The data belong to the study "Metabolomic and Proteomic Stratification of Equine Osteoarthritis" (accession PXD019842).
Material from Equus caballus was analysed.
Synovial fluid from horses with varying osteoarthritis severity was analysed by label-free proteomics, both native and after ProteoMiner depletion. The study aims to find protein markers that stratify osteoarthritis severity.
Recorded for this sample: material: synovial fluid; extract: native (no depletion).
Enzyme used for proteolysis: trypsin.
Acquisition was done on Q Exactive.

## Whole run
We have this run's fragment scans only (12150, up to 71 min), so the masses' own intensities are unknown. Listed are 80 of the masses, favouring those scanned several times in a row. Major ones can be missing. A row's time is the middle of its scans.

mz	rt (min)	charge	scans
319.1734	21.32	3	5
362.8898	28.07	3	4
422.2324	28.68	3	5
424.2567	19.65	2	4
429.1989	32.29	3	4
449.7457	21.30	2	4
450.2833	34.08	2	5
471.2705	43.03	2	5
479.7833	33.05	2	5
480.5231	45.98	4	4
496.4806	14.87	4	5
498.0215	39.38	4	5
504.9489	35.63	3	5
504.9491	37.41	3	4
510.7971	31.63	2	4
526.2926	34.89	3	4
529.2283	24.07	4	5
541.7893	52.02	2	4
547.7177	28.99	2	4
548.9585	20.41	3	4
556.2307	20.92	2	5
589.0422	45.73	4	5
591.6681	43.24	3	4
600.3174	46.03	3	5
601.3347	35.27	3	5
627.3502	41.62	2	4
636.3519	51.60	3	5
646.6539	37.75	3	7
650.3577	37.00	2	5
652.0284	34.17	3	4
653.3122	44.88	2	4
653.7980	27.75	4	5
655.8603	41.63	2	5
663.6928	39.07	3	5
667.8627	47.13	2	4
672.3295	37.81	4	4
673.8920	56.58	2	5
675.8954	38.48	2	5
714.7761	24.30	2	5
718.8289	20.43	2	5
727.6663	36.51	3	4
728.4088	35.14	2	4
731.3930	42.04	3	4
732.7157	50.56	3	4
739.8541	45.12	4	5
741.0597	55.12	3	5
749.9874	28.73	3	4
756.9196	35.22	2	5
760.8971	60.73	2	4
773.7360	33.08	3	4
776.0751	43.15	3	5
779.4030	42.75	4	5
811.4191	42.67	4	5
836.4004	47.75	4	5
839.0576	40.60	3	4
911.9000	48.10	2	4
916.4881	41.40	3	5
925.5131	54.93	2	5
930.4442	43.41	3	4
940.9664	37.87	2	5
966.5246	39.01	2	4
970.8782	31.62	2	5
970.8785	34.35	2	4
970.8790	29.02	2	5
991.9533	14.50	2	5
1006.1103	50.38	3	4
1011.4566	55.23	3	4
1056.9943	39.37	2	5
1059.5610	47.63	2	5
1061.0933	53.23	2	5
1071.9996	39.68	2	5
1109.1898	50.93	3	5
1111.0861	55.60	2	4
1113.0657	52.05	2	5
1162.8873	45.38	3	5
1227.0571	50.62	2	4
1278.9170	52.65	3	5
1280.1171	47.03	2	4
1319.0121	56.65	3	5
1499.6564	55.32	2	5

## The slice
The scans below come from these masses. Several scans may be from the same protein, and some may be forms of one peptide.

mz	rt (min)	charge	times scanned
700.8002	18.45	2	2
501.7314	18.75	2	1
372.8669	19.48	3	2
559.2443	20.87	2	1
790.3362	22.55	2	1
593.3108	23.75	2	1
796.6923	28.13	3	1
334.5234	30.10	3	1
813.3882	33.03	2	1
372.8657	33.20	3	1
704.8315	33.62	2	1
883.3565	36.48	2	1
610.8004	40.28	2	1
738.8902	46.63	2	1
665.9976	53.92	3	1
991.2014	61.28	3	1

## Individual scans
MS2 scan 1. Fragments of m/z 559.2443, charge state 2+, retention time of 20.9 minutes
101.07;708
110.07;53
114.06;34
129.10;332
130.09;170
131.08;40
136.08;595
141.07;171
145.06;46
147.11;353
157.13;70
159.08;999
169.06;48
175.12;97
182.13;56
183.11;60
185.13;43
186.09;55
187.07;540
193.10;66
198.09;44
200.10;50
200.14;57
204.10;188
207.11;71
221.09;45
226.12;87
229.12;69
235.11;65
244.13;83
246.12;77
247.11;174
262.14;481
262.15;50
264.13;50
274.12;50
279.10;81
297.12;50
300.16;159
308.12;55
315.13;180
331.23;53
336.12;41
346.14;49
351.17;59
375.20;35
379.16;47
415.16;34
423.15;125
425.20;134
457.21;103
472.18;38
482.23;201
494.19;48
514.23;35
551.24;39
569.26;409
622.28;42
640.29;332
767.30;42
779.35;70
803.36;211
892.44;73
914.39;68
Likeliest peptide: DAQYASGYDK - 0.99
From: Complement factor B (CFB, A0A3Q2IDD2)
Ion assignments: y1 = 147.11, y2 = 262.14, y3 = 425.20, y4 = 482.23, y5 = 569.26, y6 = 640.29, y7 = 803.36, b2 = 187.07, b3 = 315.13, y1-H2O = 129.10, y1-NH3 = 130.09, y2-H2O = 244.13, y5-H2O = 551.24, y6-H2O = 622.28, y8-NH3 = 914.39, y8-H2O++ = 457.21, b2-H2O = 169.06, b3-H2O = 297.12, a2 = 159.08, internal SG = 145.06, internal GY-CO = 193.10, internal AQ = 200.10, internal YA-CO = 207.11, internal GY = 221.09, internal YA = 235.11, internal YD = 279.10, internal SGY = 308.12, internal GYD = 336.12, internal YASG = 379.16, internal SGYD = 423.15, Imm-Q = 101.07, Imm-Y = 136.08

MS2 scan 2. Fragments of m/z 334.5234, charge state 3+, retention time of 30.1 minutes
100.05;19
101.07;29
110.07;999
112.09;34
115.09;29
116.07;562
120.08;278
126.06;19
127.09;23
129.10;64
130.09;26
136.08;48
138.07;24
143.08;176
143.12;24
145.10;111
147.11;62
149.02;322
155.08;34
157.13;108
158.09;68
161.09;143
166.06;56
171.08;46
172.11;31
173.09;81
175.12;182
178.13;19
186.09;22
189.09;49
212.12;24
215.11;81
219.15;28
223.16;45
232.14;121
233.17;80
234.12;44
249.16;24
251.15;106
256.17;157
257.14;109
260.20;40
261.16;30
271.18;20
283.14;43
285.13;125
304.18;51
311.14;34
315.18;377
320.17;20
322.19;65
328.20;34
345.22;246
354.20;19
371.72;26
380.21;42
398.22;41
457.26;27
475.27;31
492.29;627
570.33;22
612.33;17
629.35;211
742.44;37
Likeliest peptide: STALHFLGR - 0.99
From: Angiotensinogen (AGT, F6W4R2)
Ion assignments: y1 = 175.12, y2 = 232.14, y3 = 345.22, y4 = 492.29, y5 = 629.35, y5++ = 315.18, y6 = 742.44, y6++ = 371.72, b2 = 189.09, y1-NH3 = 158.09, y2-NH3 = 215.11, y3-NH3 = 328.20, y4-NH3 = 475.27, y5-NH3 = 612.33, b2-H2O = 171.08, a2 = 161.09, internal TA-CO = 145.10, internal TA-H2O = 155.08, internal TA = 173.09, internal LH-CO = 223.16, internal FL-CO = 233.17, internal LH = 251.15, internal HF-CO = 257.14, internal FL = 261.16, internal HF = 285.13, internal ALH = 322.19, internal LHF = 398.22, Imm-H = 110.07, Imm-R-NH3 = 112.09, Imm-F = 120.08

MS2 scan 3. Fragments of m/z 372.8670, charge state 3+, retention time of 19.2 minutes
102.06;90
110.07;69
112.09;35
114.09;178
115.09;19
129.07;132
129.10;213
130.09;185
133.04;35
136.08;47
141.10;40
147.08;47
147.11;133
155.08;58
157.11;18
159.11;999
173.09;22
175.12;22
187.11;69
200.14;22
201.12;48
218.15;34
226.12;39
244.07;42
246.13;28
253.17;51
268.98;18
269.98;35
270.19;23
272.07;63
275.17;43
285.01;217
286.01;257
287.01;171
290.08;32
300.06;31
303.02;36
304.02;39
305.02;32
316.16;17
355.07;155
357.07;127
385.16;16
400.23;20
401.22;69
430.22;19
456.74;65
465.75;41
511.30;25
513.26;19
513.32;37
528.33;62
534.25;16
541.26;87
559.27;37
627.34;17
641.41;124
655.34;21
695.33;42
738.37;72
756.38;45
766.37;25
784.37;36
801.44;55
Likeliest peptide: SVEC[Carbamidomethyl]LRPGAK - 0.99
From: Complement factor I (CFI, A0A9L0RE17)
Ion assignments: y1 = 147.11, y2 = 218.15, y3 = 275.17, y5 = 528.33, y6 = 641.41, y7 = 801.44, y7++ = 401.22, y8++ = 465.75, b2 = 187.11, y1-H2O = 129.10, y1-NH3 = 130.09, y2-H2O = 200.14, y2-NH3 = 201.12, y5-NH3 = 511.30, y8-H2O++ = 456.74, a2 = 159.11, internal GA = 129.07, internal PG = 155.08, internal PGA = 226.12, internal LR = 270.19, internal EC[Carbamidomethyl]-H2O = 272.07, internal EC[Carbamidomethyl] = 290.08, internal C[Carbamidomethyl]LR = 430.22, internal EC[Carbamidomethyl]LR = 559.27, Imm-E = 102.06, Imm-R-NH3 = 112.09, Imm-C(cam) = 133.04

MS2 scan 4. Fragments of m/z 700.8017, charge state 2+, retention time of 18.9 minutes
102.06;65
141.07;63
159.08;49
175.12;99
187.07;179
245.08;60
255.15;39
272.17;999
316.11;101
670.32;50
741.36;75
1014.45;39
Likeliest peptide: ADEAGSEAGPEDPR - 0.99
From: Fibrinogen alpha chain (FGA, A0A3Q2HTG2)
Ion assignments: y1 = 175.12, y2 = 272.17, y6 = 670.32, y7 = 741.36, y10 = 1014.45, b2 = 187.07, b3 = 316.11, y2-NH3 = 255.15, a2 = 159.08, internal DE = 245.08, Imm-E = 102.06

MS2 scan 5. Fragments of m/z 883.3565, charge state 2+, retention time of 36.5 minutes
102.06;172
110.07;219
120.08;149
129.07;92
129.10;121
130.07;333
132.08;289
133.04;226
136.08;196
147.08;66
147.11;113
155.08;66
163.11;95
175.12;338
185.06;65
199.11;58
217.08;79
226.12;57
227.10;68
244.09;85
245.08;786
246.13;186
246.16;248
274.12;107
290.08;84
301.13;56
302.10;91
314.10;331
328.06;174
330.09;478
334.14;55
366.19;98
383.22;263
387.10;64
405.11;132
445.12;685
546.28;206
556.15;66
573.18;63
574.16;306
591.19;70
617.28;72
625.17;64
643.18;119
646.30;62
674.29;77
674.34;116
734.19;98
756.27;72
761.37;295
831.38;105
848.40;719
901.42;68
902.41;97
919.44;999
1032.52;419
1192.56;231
Likeliest peptide: C[Pyro-carbamidomethyl]WDEC[Carbamidomethyl]LASSQYHAR - 0.75
From: Xanthine dehydrogenase/oxidase (LOC100054601, A0A3Q2H3V8), if the peptide is right
Ion assignments: y1 = 175.12, y2 = 246.16, y3 = 383.22, y4 = 546.28, y5 = 674.34, y6 = 761.37, y7 = 848.40, y8 = 919.44, y9 = 1032.52, y10 = 1192.56, b2 = 330.09, b3 = 445.12, b4 = 574.16, b5 = 734.19, y3-NH3 = 366.19, y7-NH3 = 831.38, y8-H2O = 901.42, y8-NH3 = 902.41, b4-H2O = 556.15, a2 = 302.10, internal DE-CO = 217.08, internal DE = 245.08, internal C[Carbamidomethyl]L-CO = 246.13, internal C[Carbamidomethyl]L = 274.12, internal EC[Carbamidomethyl] = 290.08, internal YH = 301.13, internal DEC[Carbamidomethyl]-H2O = 387.10, internal DEC[Carbamidomethyl] = 405.11, internal WDEC[Carbamidomethyl] = 591.19, Imm-E = 102.06, Imm-H = 110.07, Imm-C(cam) = 133.04, Imm-Y = 136.08

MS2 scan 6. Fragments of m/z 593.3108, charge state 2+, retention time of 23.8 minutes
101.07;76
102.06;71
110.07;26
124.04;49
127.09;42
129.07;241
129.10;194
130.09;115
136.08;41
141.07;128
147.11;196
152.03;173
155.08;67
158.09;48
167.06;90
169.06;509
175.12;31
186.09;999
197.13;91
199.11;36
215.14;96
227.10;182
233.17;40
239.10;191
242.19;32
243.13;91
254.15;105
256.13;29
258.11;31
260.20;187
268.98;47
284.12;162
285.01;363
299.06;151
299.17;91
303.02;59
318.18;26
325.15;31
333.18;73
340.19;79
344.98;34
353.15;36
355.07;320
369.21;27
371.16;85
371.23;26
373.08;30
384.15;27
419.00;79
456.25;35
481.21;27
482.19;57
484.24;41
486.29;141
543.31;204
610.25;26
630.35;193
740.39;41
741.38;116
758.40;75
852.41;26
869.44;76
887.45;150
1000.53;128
Likeliest peptide: GQLEQSGPELK - 0.99
From: Ig-like domain-containing protein (A0A3Q2HIK4)
Ion assignments: y1 = 147.11, y2 = 260.20, y4 = 486.29, y5 = 543.31, y6 = 630.35, y7 = 758.40, y8 = 887.45, y9 = 1000.53, b2 = 186.09, b3 = 299.17, y1-H2O = 129.10, y1-NH3 = 130.09, y2-H2O = 242.19, y3-H2O = 371.23, y7-H2O = 740.39, y7-NH3 = 741.38, y8-H2O = 869.44, b2-NH3 = 169.06, a2 = 158.09, internal GP-CO = 127.09, internal GP = 155.08, internal PE-CO = 199.11, internal LE-CO = 215.14, internal PE = 227.10, internal LE = 243.13, internal EQ = 258.11, internal GPE = 284.12, internal PEL = 340.19, internal SGPE = 371.16, Imm-Q = 101.07, Imm-E = 102.06

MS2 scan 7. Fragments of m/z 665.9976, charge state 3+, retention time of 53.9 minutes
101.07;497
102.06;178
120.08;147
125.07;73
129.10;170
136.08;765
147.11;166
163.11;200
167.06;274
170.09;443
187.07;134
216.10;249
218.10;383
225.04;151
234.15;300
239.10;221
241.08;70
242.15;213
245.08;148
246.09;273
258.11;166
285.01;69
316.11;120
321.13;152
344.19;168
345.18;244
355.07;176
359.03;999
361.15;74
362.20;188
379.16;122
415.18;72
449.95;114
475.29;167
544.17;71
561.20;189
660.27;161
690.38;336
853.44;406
Likeliest peptide: NMADEVIQEIYSQIQSK - 0.99
From: Transketolase (TKT, A0A9L0SW60)
Ion assignments: y1 = 147.11, y2 = 234.15, y3 = 362.20, y4 = 475.29, y6 = 690.38, y7 = 853.44, b2 = 246.09, b5 = 561.20, b6 = 660.27, y1-H2O = 129.10, y3-H2O = 344.19, y3-NH3 = 345.18, b5-NH3 = 544.17, a2 = 218.10, internal AD = 187.07, internal SQ = 216.10, internal IQ = 242.15, internal DE = 245.08, internal QE = 258.11, internal ADE = 316.11, internal YSQ-H2O = 361.15, internal YSQ = 379.16, internal ADEV = 415.18, Imm-Q = 101.07, Imm-E = 102.06, Imm-Y = 136.08

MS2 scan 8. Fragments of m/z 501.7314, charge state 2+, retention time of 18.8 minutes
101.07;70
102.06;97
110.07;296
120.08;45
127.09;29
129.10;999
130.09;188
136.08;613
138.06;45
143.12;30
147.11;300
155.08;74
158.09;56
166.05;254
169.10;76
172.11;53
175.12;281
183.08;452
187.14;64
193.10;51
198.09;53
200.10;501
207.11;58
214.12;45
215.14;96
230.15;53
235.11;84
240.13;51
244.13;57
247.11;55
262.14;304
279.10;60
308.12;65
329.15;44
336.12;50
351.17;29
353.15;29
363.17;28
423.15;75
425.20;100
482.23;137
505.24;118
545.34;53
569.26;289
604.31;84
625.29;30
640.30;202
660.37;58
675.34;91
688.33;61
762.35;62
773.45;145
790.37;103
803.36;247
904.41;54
Relative to scan 1, the neutral mass is about 115.03 Da lighter. The peaks in common include scan 1's y1, y2, y3, y4, y5, y6 and y7. Moved by the same mass: that scan's b3 to 200.10 (b2 here).
Likeliest peptide: AQYASGYDK - 0.99
From: Complement factor B (CFB, A0A3Q2IDD2)
Ion assignments: y1 = 147.11, y2 = 262.14, y3 = 425.20, y4 = 482.23, y5 = 569.26, y6 = 640.30, y7 = 803.36, b2 = 200.10, b3 = 363.17, y1-H2O = 129.10, y1-NH3 = 130.09, y2-H2O = 244.13, b2-NH3 = 183.08, a2 = 172.11, internal YA-CO = 207.11, internal YA = 235.11, internal YD = 279.10, internal SGY = 308.12, internal GYD = 336.12, internal SGYD = 423.15, Imm-Q = 101.07, Imm-Y = 136.08

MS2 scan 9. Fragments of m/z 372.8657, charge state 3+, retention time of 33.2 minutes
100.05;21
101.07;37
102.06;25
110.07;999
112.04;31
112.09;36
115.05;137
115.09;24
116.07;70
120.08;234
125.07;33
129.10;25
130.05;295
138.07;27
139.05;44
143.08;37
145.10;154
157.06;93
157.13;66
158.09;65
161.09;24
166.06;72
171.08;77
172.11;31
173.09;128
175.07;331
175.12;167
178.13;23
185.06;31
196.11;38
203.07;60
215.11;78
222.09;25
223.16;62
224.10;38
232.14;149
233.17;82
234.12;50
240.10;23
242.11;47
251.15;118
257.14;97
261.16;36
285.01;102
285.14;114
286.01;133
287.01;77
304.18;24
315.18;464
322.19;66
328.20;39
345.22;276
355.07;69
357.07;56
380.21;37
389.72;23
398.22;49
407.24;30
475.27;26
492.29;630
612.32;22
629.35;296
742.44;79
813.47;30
Against scan 2, this peptide measures about 115.03 Da heavier. The peaks in common include scan 2's y1, y2, y3, y4, y5, y5++ and y6.
Likeliest peptide: DSTALHFLGR - 0.99
From: Angiotensinogen (AGT, F6W4R2)
Ion assignments: y1 = 175.12, y2 = 232.14, y3 = 345.22, y4 = 492.29, y5 = 629.35, y5++ = 315.18, y6 = 742.44, y7 = 813.47, y7++ = 407.24, b2 = 203.07, y1-NH3 = 158.09, y2-NH3 = 215.11, y3-NH3 = 328.20, y4-NH3 = 475.27, y5-NH3 = 612.32, b2-H2O = 185.06, a2 = 175.07, internal TA-CO = 145.10, internal TA = 173.09, internal LH-CO = 223.16, internal FL-CO = 233.17, internal LH = 251.15, internal HF-CO = 257.14, internal FL = 261.16, internal HF = 285.14, internal ALH = 322.19, internal LHF = 398.22, Imm-H = 110.07, Imm-R-NH3 = 112.09, Imm-F = 120.08

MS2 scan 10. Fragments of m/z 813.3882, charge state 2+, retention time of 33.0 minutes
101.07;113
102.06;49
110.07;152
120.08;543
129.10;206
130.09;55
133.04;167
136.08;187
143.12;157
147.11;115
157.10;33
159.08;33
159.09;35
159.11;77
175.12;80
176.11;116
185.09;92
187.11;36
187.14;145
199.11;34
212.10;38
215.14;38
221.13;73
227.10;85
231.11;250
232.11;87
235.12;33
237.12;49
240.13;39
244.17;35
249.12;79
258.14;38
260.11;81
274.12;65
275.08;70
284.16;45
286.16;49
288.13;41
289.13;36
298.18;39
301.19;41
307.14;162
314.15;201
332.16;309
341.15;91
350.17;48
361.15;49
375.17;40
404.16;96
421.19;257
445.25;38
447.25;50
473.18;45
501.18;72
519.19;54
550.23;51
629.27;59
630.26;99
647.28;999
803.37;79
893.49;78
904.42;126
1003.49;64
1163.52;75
Likeliest peptide: FTTLC[Carbamidomethyl]VTGVPENC[Carbamidomethyl]K - 0.99
From: Xanthine dehydrogenase/oxidase (LOC100054601, A0A3Q2H3V8)
Ion assignments: y1 = 147.11, y2 = 307.14, y3 = 421.19, y4 = 550.23, y5 = 647.28, y7 = 803.37, y8 = 904.42, y9 = 1003.49, y10 = 1163.52, b2 = 249.12, b3 = 350.17, y1-H2O = 129.10, y1-NH3 = 130.09, y2-H2O = 289.13, y3-NH3 = 404.16, y5-H2O = 629.27, y5-NH3 = 630.26, b2-H2O = 231.11, b3-H2O = 332.16, b4-H2O = 445.25, a2 = 221.13, internal GV = 157.10, internal TG = 159.08, internal TL-CO = 187.14, internal PE-CO = 199.11, internal TL = 215.14, internal PE = 227.10, internal C[Carbamidomethyl]V-CO = 232.11, internal VTG-H2O = 240.13, internal VTG = 258.14, internal C[Carbamidomethyl]V = 260.11, internal LC[Carbamidomethyl] = 274.12, internal NC[Carbamidomethyl] = 275.08, internal PEN = 341.15, internal C[Carbamidomethyl]VT = 361.15, internal TLC[Carbamidomethyl] = 375.17, internal PENC[Carbamidomethyl] = 501.18, Imm-E = 102.06, Imm-F = 120.08, Imm-C(cam) = 133.04

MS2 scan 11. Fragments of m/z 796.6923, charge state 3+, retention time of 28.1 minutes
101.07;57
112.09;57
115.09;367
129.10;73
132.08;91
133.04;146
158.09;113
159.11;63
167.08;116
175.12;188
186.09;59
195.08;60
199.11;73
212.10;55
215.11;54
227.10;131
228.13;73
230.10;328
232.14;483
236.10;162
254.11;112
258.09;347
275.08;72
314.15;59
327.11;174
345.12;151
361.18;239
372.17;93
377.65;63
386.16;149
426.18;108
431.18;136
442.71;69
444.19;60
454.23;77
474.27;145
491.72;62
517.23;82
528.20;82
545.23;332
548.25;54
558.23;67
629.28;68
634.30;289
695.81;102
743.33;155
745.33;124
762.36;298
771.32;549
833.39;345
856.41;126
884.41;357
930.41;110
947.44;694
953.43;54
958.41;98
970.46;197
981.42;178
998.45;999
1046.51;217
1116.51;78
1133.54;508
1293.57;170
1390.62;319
Likeliest peptide: NC[Carbamidomethyl]RNPELNPC[Carbamidomethyl]SVNAQC[Carbamidomethyl]IEGR - 0.99
From: Thrombospondin-4 (THBS4, F7E0P3)
Ion assignments: y1 = 175.12, y2 = 232.14, y3 = 361.18, y4 = 474.27, y5 = 634.30, y6 = 762.36, y7 = 833.39, y8 = 947.44, y9 = 1046.51, y10 = 1133.54, y11 = 1293.57, y12 = 1390.62, y12++ = 695.81, b2 = 275.08, b3 = 431.18, b4 = 545.23, b6 = 771.32, b6++ = 386.16, b7 = 884.41, b7++ = 442.71, b8 = 998.45, b9++ = 548.25, y1-NH3 = 158.09, y2-NH3 = 215.11, y6-NH3 = 745.33, y8-NH3 = 930.41, y10-NH3 = 1116.51, b4-NH3 = 528.20, b6-NH3++ = 377.65, b8-NH3 = 981.42, a4 = 517.23, a6 = 743.33, a7 = 856.41, a8 = 970.46, internal NA = 186.09, internal PE-CO = 199.11, internal NP = 212.10, internal PE = 227.10, internal LN = 228.13, internal PC[Carbamidomethyl]-CO = 230.10, internal PC[Carbamidomethyl] = 258.09, internal NAQ = 314.15, internal PC[Carbamidomethyl]S-H2O = 327.11, internal PC[Carbamidomethyl]S = 345.12, internal PC[Carbamidomethyl]SV = 444.19, internal NPEL = 454.23, internal PC[Carbamidomethyl]SVN = 558.23, internal PC[Carbamidomethyl]SVNA = 629.28, Imm-Q = 101.07, Imm-R-NH3 = 112.09, Imm-C(cam) = 133.04

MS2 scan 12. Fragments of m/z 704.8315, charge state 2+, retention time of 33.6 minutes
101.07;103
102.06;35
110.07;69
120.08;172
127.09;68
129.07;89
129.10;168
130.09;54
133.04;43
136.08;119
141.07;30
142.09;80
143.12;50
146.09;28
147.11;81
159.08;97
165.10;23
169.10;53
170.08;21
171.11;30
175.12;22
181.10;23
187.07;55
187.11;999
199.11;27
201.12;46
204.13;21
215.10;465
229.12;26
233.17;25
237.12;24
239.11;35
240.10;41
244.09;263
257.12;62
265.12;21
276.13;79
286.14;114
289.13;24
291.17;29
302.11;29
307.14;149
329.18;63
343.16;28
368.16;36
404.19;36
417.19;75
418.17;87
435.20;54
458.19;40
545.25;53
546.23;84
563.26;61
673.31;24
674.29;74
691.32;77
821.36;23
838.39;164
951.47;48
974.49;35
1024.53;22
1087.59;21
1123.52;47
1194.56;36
Likeliest peptide: DVAGDIFQQQC[Carbamidomethyl]K - 0.99
From: Glucose-6-phosphate 1-dehydrogenase (G6PD, F7DMG5)
Ion assignments: y1 = 147.11, y2 = 307.14, y3 = 435.20, y4 = 563.26, y5 = 691.32, y6 = 838.39, y7 = 951.47, y9 = 1123.52, y10 = 1194.56, b2 = 215.10, b3 = 286.14, b4 = 343.16, b5 = 458.19, y1-H2O = 129.10, y1-NH3 = 130.09, y2-H2O = 289.13, y3-H2O = 417.19, y3-NH3 = 418.17, y4-H2O = 545.25, y4-NH3 = 546.23, y5-NH3 = 674.29, y6-NH3 = 821.36, a2 = 187.11, internal AG = 129.07, internal VA-CO = 143.12, internal VA = 171.11, internal DI-CO = 201.12, internal DI = 229.12, internal AGD = 244.09, internal QQ = 257.12, internal FQ = 276.13, internal FQQ = 404.19, Imm-Q = 101.07, Imm-F = 120.08, Imm-C(cam) = 133.04

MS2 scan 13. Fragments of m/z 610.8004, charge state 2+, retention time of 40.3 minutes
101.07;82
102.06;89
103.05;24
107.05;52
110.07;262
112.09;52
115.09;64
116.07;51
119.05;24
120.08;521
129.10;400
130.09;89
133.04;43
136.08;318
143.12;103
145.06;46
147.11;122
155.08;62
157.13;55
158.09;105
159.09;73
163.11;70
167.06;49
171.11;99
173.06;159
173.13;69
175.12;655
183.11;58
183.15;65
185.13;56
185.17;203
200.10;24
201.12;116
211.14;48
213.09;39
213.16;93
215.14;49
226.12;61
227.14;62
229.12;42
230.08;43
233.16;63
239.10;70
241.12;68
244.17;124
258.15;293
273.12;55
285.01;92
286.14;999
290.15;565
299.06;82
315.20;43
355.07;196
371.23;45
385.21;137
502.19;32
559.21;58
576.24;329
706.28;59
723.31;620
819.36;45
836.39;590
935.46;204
Likeliest peptide: DGLVLFGNDDR - 0.99
From: 10-formyltetrahydrofolate dehydrogenase (ALDH1L1, H9H007)
Ion assignments: y1 = 175.12, y2 = 290.15, y5 = 576.24, y6 = 723.31, y7 = 836.39, y8 = 935.46, b2 = 173.06, b3 = 286.14, b4 = 385.21, y1-NH3 = 158.09, y2-NH3 = 273.12, y4-NH3 = 502.19, y5-NH3 = 559.21, y6-NH3 = 706.28, y7-NH3 = 819.36, a2 = 145.06, a3 = 258.15, internal GL-CO = 143.12, internal GL = 171.11, internal LV-CO = 185.17, internal LV = 213.16, internal ND = 230.08, Imm-R-NH3 = 112.09, Imm-F = 120.08

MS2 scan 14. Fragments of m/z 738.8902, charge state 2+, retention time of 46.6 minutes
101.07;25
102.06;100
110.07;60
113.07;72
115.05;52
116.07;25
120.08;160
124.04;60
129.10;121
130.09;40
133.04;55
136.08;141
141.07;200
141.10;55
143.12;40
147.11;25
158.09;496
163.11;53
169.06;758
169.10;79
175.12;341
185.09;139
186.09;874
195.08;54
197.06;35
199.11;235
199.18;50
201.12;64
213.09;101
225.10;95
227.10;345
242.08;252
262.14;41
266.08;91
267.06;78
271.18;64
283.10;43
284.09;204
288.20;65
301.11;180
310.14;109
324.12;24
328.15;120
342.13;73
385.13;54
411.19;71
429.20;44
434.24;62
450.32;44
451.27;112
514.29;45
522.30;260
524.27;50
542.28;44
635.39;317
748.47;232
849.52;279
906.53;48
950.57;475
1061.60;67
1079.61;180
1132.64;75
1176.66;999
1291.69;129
Likeliest peptide: NADPETTLLAYLR - 0.99
From: Xanthine dehydrogenase/oxidase (LOC100054601, A0A3Q2H3V8)
Ion assignments: y1 = 175.12, y2 = 288.20, y3 = 451.27, y4 = 522.30, y5 = 635.39, y6 = 748.47, y7 = 849.52, y8 = 950.57, y9 = 1079.61, y10 = 1176.66, y11 = 1291.69, b2 = 186.09, b3 = 301.11, y2-NH3 = 271.18, y3-NH3 = 434.24, y9-H2O = 1061.60, b2-NH3 = 169.06, b3-H2O = 283.10, b3-NH3 = 284.09, a2 = 158.09, internal DP-CO = 185.09, internal PE-CO = 199.11, internal DP = 213.09, internal PE = 227.10, internal PET-H2O = 310.14, internal DPE-H2O = 324.12, internal PET = 328.15, internal DPE = 342.13, internal PETT = 429.20, internal PETTL = 542.28, Imm-E = 102.06, Imm-Y = 136.08

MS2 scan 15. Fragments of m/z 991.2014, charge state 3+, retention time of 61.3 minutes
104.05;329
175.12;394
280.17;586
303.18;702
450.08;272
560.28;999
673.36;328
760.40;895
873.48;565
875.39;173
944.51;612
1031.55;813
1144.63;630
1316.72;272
Likeliest peptide: SSMSPTANVLLSPLSVATALSALSLGAEQR - 0.90
From: Serpin family F member 1 (SERPINF1, A0A9L0TIY3)
Ion assignments: y1 = 175.12, y2 = 303.18, y5 = 560.28, y6 = 673.36, y7 = 760.40, y8 = 873.48, y9 = 944.51, y10 = 1031.55, y11 = 1144.63, y13 = 1316.72, b9 = 875.39, Imm-M = 104.05

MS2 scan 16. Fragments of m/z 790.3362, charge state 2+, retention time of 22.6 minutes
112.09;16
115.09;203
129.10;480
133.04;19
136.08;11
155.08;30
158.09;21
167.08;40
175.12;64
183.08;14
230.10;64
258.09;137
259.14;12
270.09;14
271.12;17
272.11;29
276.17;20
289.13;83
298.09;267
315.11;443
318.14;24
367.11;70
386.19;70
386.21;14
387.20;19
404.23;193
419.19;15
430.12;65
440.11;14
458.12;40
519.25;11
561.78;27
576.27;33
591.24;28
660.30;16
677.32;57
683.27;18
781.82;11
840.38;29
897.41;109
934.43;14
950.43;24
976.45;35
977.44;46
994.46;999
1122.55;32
Likeliest peptide: unknown

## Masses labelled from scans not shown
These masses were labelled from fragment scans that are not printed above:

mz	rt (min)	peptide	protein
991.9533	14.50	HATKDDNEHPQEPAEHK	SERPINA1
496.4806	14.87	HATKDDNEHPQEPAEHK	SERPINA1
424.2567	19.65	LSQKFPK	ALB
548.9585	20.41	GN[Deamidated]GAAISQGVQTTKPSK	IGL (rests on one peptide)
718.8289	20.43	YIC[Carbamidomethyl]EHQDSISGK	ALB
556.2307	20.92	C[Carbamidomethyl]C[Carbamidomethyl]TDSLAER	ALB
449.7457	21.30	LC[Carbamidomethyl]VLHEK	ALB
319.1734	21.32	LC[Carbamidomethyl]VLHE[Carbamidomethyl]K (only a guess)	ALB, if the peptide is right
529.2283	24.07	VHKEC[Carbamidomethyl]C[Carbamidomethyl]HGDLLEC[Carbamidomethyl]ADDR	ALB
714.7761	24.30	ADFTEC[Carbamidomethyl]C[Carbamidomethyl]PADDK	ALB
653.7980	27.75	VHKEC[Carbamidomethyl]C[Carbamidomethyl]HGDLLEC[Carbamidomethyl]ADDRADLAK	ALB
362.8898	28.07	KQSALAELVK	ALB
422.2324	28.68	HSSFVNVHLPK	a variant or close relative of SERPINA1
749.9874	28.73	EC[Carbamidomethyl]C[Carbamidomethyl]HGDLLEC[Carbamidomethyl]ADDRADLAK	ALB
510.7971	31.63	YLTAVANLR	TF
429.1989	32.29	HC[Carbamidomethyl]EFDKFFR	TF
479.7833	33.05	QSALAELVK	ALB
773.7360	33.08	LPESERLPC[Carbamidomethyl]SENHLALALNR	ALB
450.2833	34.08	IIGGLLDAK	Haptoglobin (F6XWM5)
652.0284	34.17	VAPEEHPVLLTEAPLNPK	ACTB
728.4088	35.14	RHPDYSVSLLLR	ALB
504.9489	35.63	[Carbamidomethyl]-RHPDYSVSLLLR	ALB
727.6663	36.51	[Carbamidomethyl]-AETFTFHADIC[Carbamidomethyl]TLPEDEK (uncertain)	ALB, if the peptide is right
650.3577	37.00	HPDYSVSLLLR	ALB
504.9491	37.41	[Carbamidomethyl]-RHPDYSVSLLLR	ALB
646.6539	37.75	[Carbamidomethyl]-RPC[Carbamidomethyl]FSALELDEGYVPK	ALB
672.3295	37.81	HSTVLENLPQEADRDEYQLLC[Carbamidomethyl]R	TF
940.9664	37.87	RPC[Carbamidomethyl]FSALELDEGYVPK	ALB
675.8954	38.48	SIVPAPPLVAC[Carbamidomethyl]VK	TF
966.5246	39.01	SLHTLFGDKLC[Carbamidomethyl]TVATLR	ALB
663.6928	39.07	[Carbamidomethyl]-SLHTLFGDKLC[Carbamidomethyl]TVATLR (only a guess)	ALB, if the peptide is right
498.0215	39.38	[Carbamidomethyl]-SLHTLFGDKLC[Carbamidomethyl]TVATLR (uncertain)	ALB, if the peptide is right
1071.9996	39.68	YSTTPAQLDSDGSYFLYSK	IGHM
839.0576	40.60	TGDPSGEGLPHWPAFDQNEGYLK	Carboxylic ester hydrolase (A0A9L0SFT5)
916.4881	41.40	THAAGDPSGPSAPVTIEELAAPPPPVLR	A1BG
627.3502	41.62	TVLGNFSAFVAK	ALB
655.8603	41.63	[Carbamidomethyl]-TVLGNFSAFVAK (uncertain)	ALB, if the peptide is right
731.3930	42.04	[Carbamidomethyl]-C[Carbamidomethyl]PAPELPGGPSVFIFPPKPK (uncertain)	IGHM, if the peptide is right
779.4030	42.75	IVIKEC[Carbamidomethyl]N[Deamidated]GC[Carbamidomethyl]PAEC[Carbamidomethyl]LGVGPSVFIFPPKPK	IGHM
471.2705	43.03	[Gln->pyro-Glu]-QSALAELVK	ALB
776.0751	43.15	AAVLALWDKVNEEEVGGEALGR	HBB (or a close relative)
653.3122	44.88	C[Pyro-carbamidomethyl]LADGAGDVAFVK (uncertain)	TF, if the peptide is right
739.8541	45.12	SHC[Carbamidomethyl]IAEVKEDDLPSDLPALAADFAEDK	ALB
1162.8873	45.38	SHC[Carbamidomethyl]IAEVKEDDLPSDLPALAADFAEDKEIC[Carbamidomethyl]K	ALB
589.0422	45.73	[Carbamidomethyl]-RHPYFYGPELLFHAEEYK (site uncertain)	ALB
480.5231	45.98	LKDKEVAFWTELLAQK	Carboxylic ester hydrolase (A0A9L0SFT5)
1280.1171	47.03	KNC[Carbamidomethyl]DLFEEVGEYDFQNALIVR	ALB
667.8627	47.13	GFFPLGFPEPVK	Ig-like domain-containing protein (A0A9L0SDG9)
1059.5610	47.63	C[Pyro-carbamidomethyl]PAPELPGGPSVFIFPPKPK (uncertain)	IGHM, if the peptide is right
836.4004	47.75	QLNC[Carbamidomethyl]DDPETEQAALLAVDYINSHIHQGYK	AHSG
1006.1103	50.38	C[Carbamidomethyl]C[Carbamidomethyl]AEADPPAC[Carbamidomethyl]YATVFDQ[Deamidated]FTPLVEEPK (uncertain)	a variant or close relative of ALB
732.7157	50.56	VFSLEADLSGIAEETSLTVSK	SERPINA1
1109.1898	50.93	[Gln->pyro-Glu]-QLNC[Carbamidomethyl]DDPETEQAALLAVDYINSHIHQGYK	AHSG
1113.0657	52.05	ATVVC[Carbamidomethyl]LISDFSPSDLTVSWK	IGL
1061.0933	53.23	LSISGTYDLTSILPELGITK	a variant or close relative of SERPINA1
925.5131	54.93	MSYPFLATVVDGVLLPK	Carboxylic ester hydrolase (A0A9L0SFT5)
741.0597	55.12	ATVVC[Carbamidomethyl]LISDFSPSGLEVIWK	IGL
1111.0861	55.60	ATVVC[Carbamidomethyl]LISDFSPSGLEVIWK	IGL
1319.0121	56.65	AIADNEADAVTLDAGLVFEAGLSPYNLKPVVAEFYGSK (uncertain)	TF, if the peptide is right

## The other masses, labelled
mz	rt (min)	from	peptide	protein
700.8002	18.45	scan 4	ADEAGSEAGPEDPR	FGA
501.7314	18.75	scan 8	AQYASGYDK	CFB
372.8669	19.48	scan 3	SVEC[Carbamidomethyl]LRPGAK	CFI
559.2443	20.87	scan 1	DAQYASGYDK	CFB
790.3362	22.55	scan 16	unassigned	-
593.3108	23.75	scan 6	GQLEQSGPELK	Ig-like domain-containing protein (A0A3Q2HIK4)
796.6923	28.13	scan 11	NC[Carbamidomethyl]RNPELNPC[Carbamidomethyl]SVNAQC[Carbamidomethyl]IEGR	THBS4
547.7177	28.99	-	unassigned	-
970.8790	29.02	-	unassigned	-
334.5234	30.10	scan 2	STALHFLGR	AGT
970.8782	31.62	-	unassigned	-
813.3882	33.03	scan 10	FTTLC[Carbamidomethyl]VTGVPENC[Carbamidomethyl]K	Xanthine dehydrogenase/oxidase (A0A3Q2H3V8)
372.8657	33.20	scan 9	DSTALHFLGR	AGT
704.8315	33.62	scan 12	DVAGDIFQQQC[Carbamidomethyl]K	G6PD
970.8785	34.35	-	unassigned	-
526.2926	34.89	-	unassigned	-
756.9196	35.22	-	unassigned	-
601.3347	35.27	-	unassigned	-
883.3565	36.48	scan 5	C[Pyro-carbamidomethyl]WDEC[Carbamidomethyl]LASSQYHAR (uncertain)	Xanthine dehydrogenase/oxidase (A0A3Q2H3V8), if the peptide is right
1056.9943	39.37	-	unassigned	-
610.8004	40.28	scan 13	DGLVLFGNDDR	ALDH1L1
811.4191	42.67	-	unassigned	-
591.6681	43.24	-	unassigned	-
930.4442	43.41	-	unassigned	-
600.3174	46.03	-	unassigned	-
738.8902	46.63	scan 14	NADPETTLLAYLR	Xanthine dehydrogenase/oxidase (A0A3Q2H3V8)
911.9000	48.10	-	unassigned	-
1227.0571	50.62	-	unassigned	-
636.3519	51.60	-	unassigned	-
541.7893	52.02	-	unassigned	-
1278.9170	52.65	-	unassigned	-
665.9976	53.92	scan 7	NMADEVIQEIYSQIQSK	TKT
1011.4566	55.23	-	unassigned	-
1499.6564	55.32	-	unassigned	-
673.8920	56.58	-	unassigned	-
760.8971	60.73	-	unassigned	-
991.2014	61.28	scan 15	SSMSPTANVLLSPLSVATALSALSLGAEQR	SERPINF1

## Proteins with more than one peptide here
- Scans 1 and 8: 2 peptides of Complement factor B (CFB, A0A3Q2IDD2). These scans cover residues 663-672 of its 768 residues.
- Scans 2 and 9: 2 peptides of Angiotensinogen (AGT, F6W4R2). These scans cover residues 482-491 of its 499 residues.
- Scans 10 and 14: 2 peptides of Xanthine dehydrogenase/oxidase (LOC100054601, A0A3Q2H3V8). These scans cover residues 19-31 and 1315-1328 of its 1334 residues. Scan 5 may belong here too.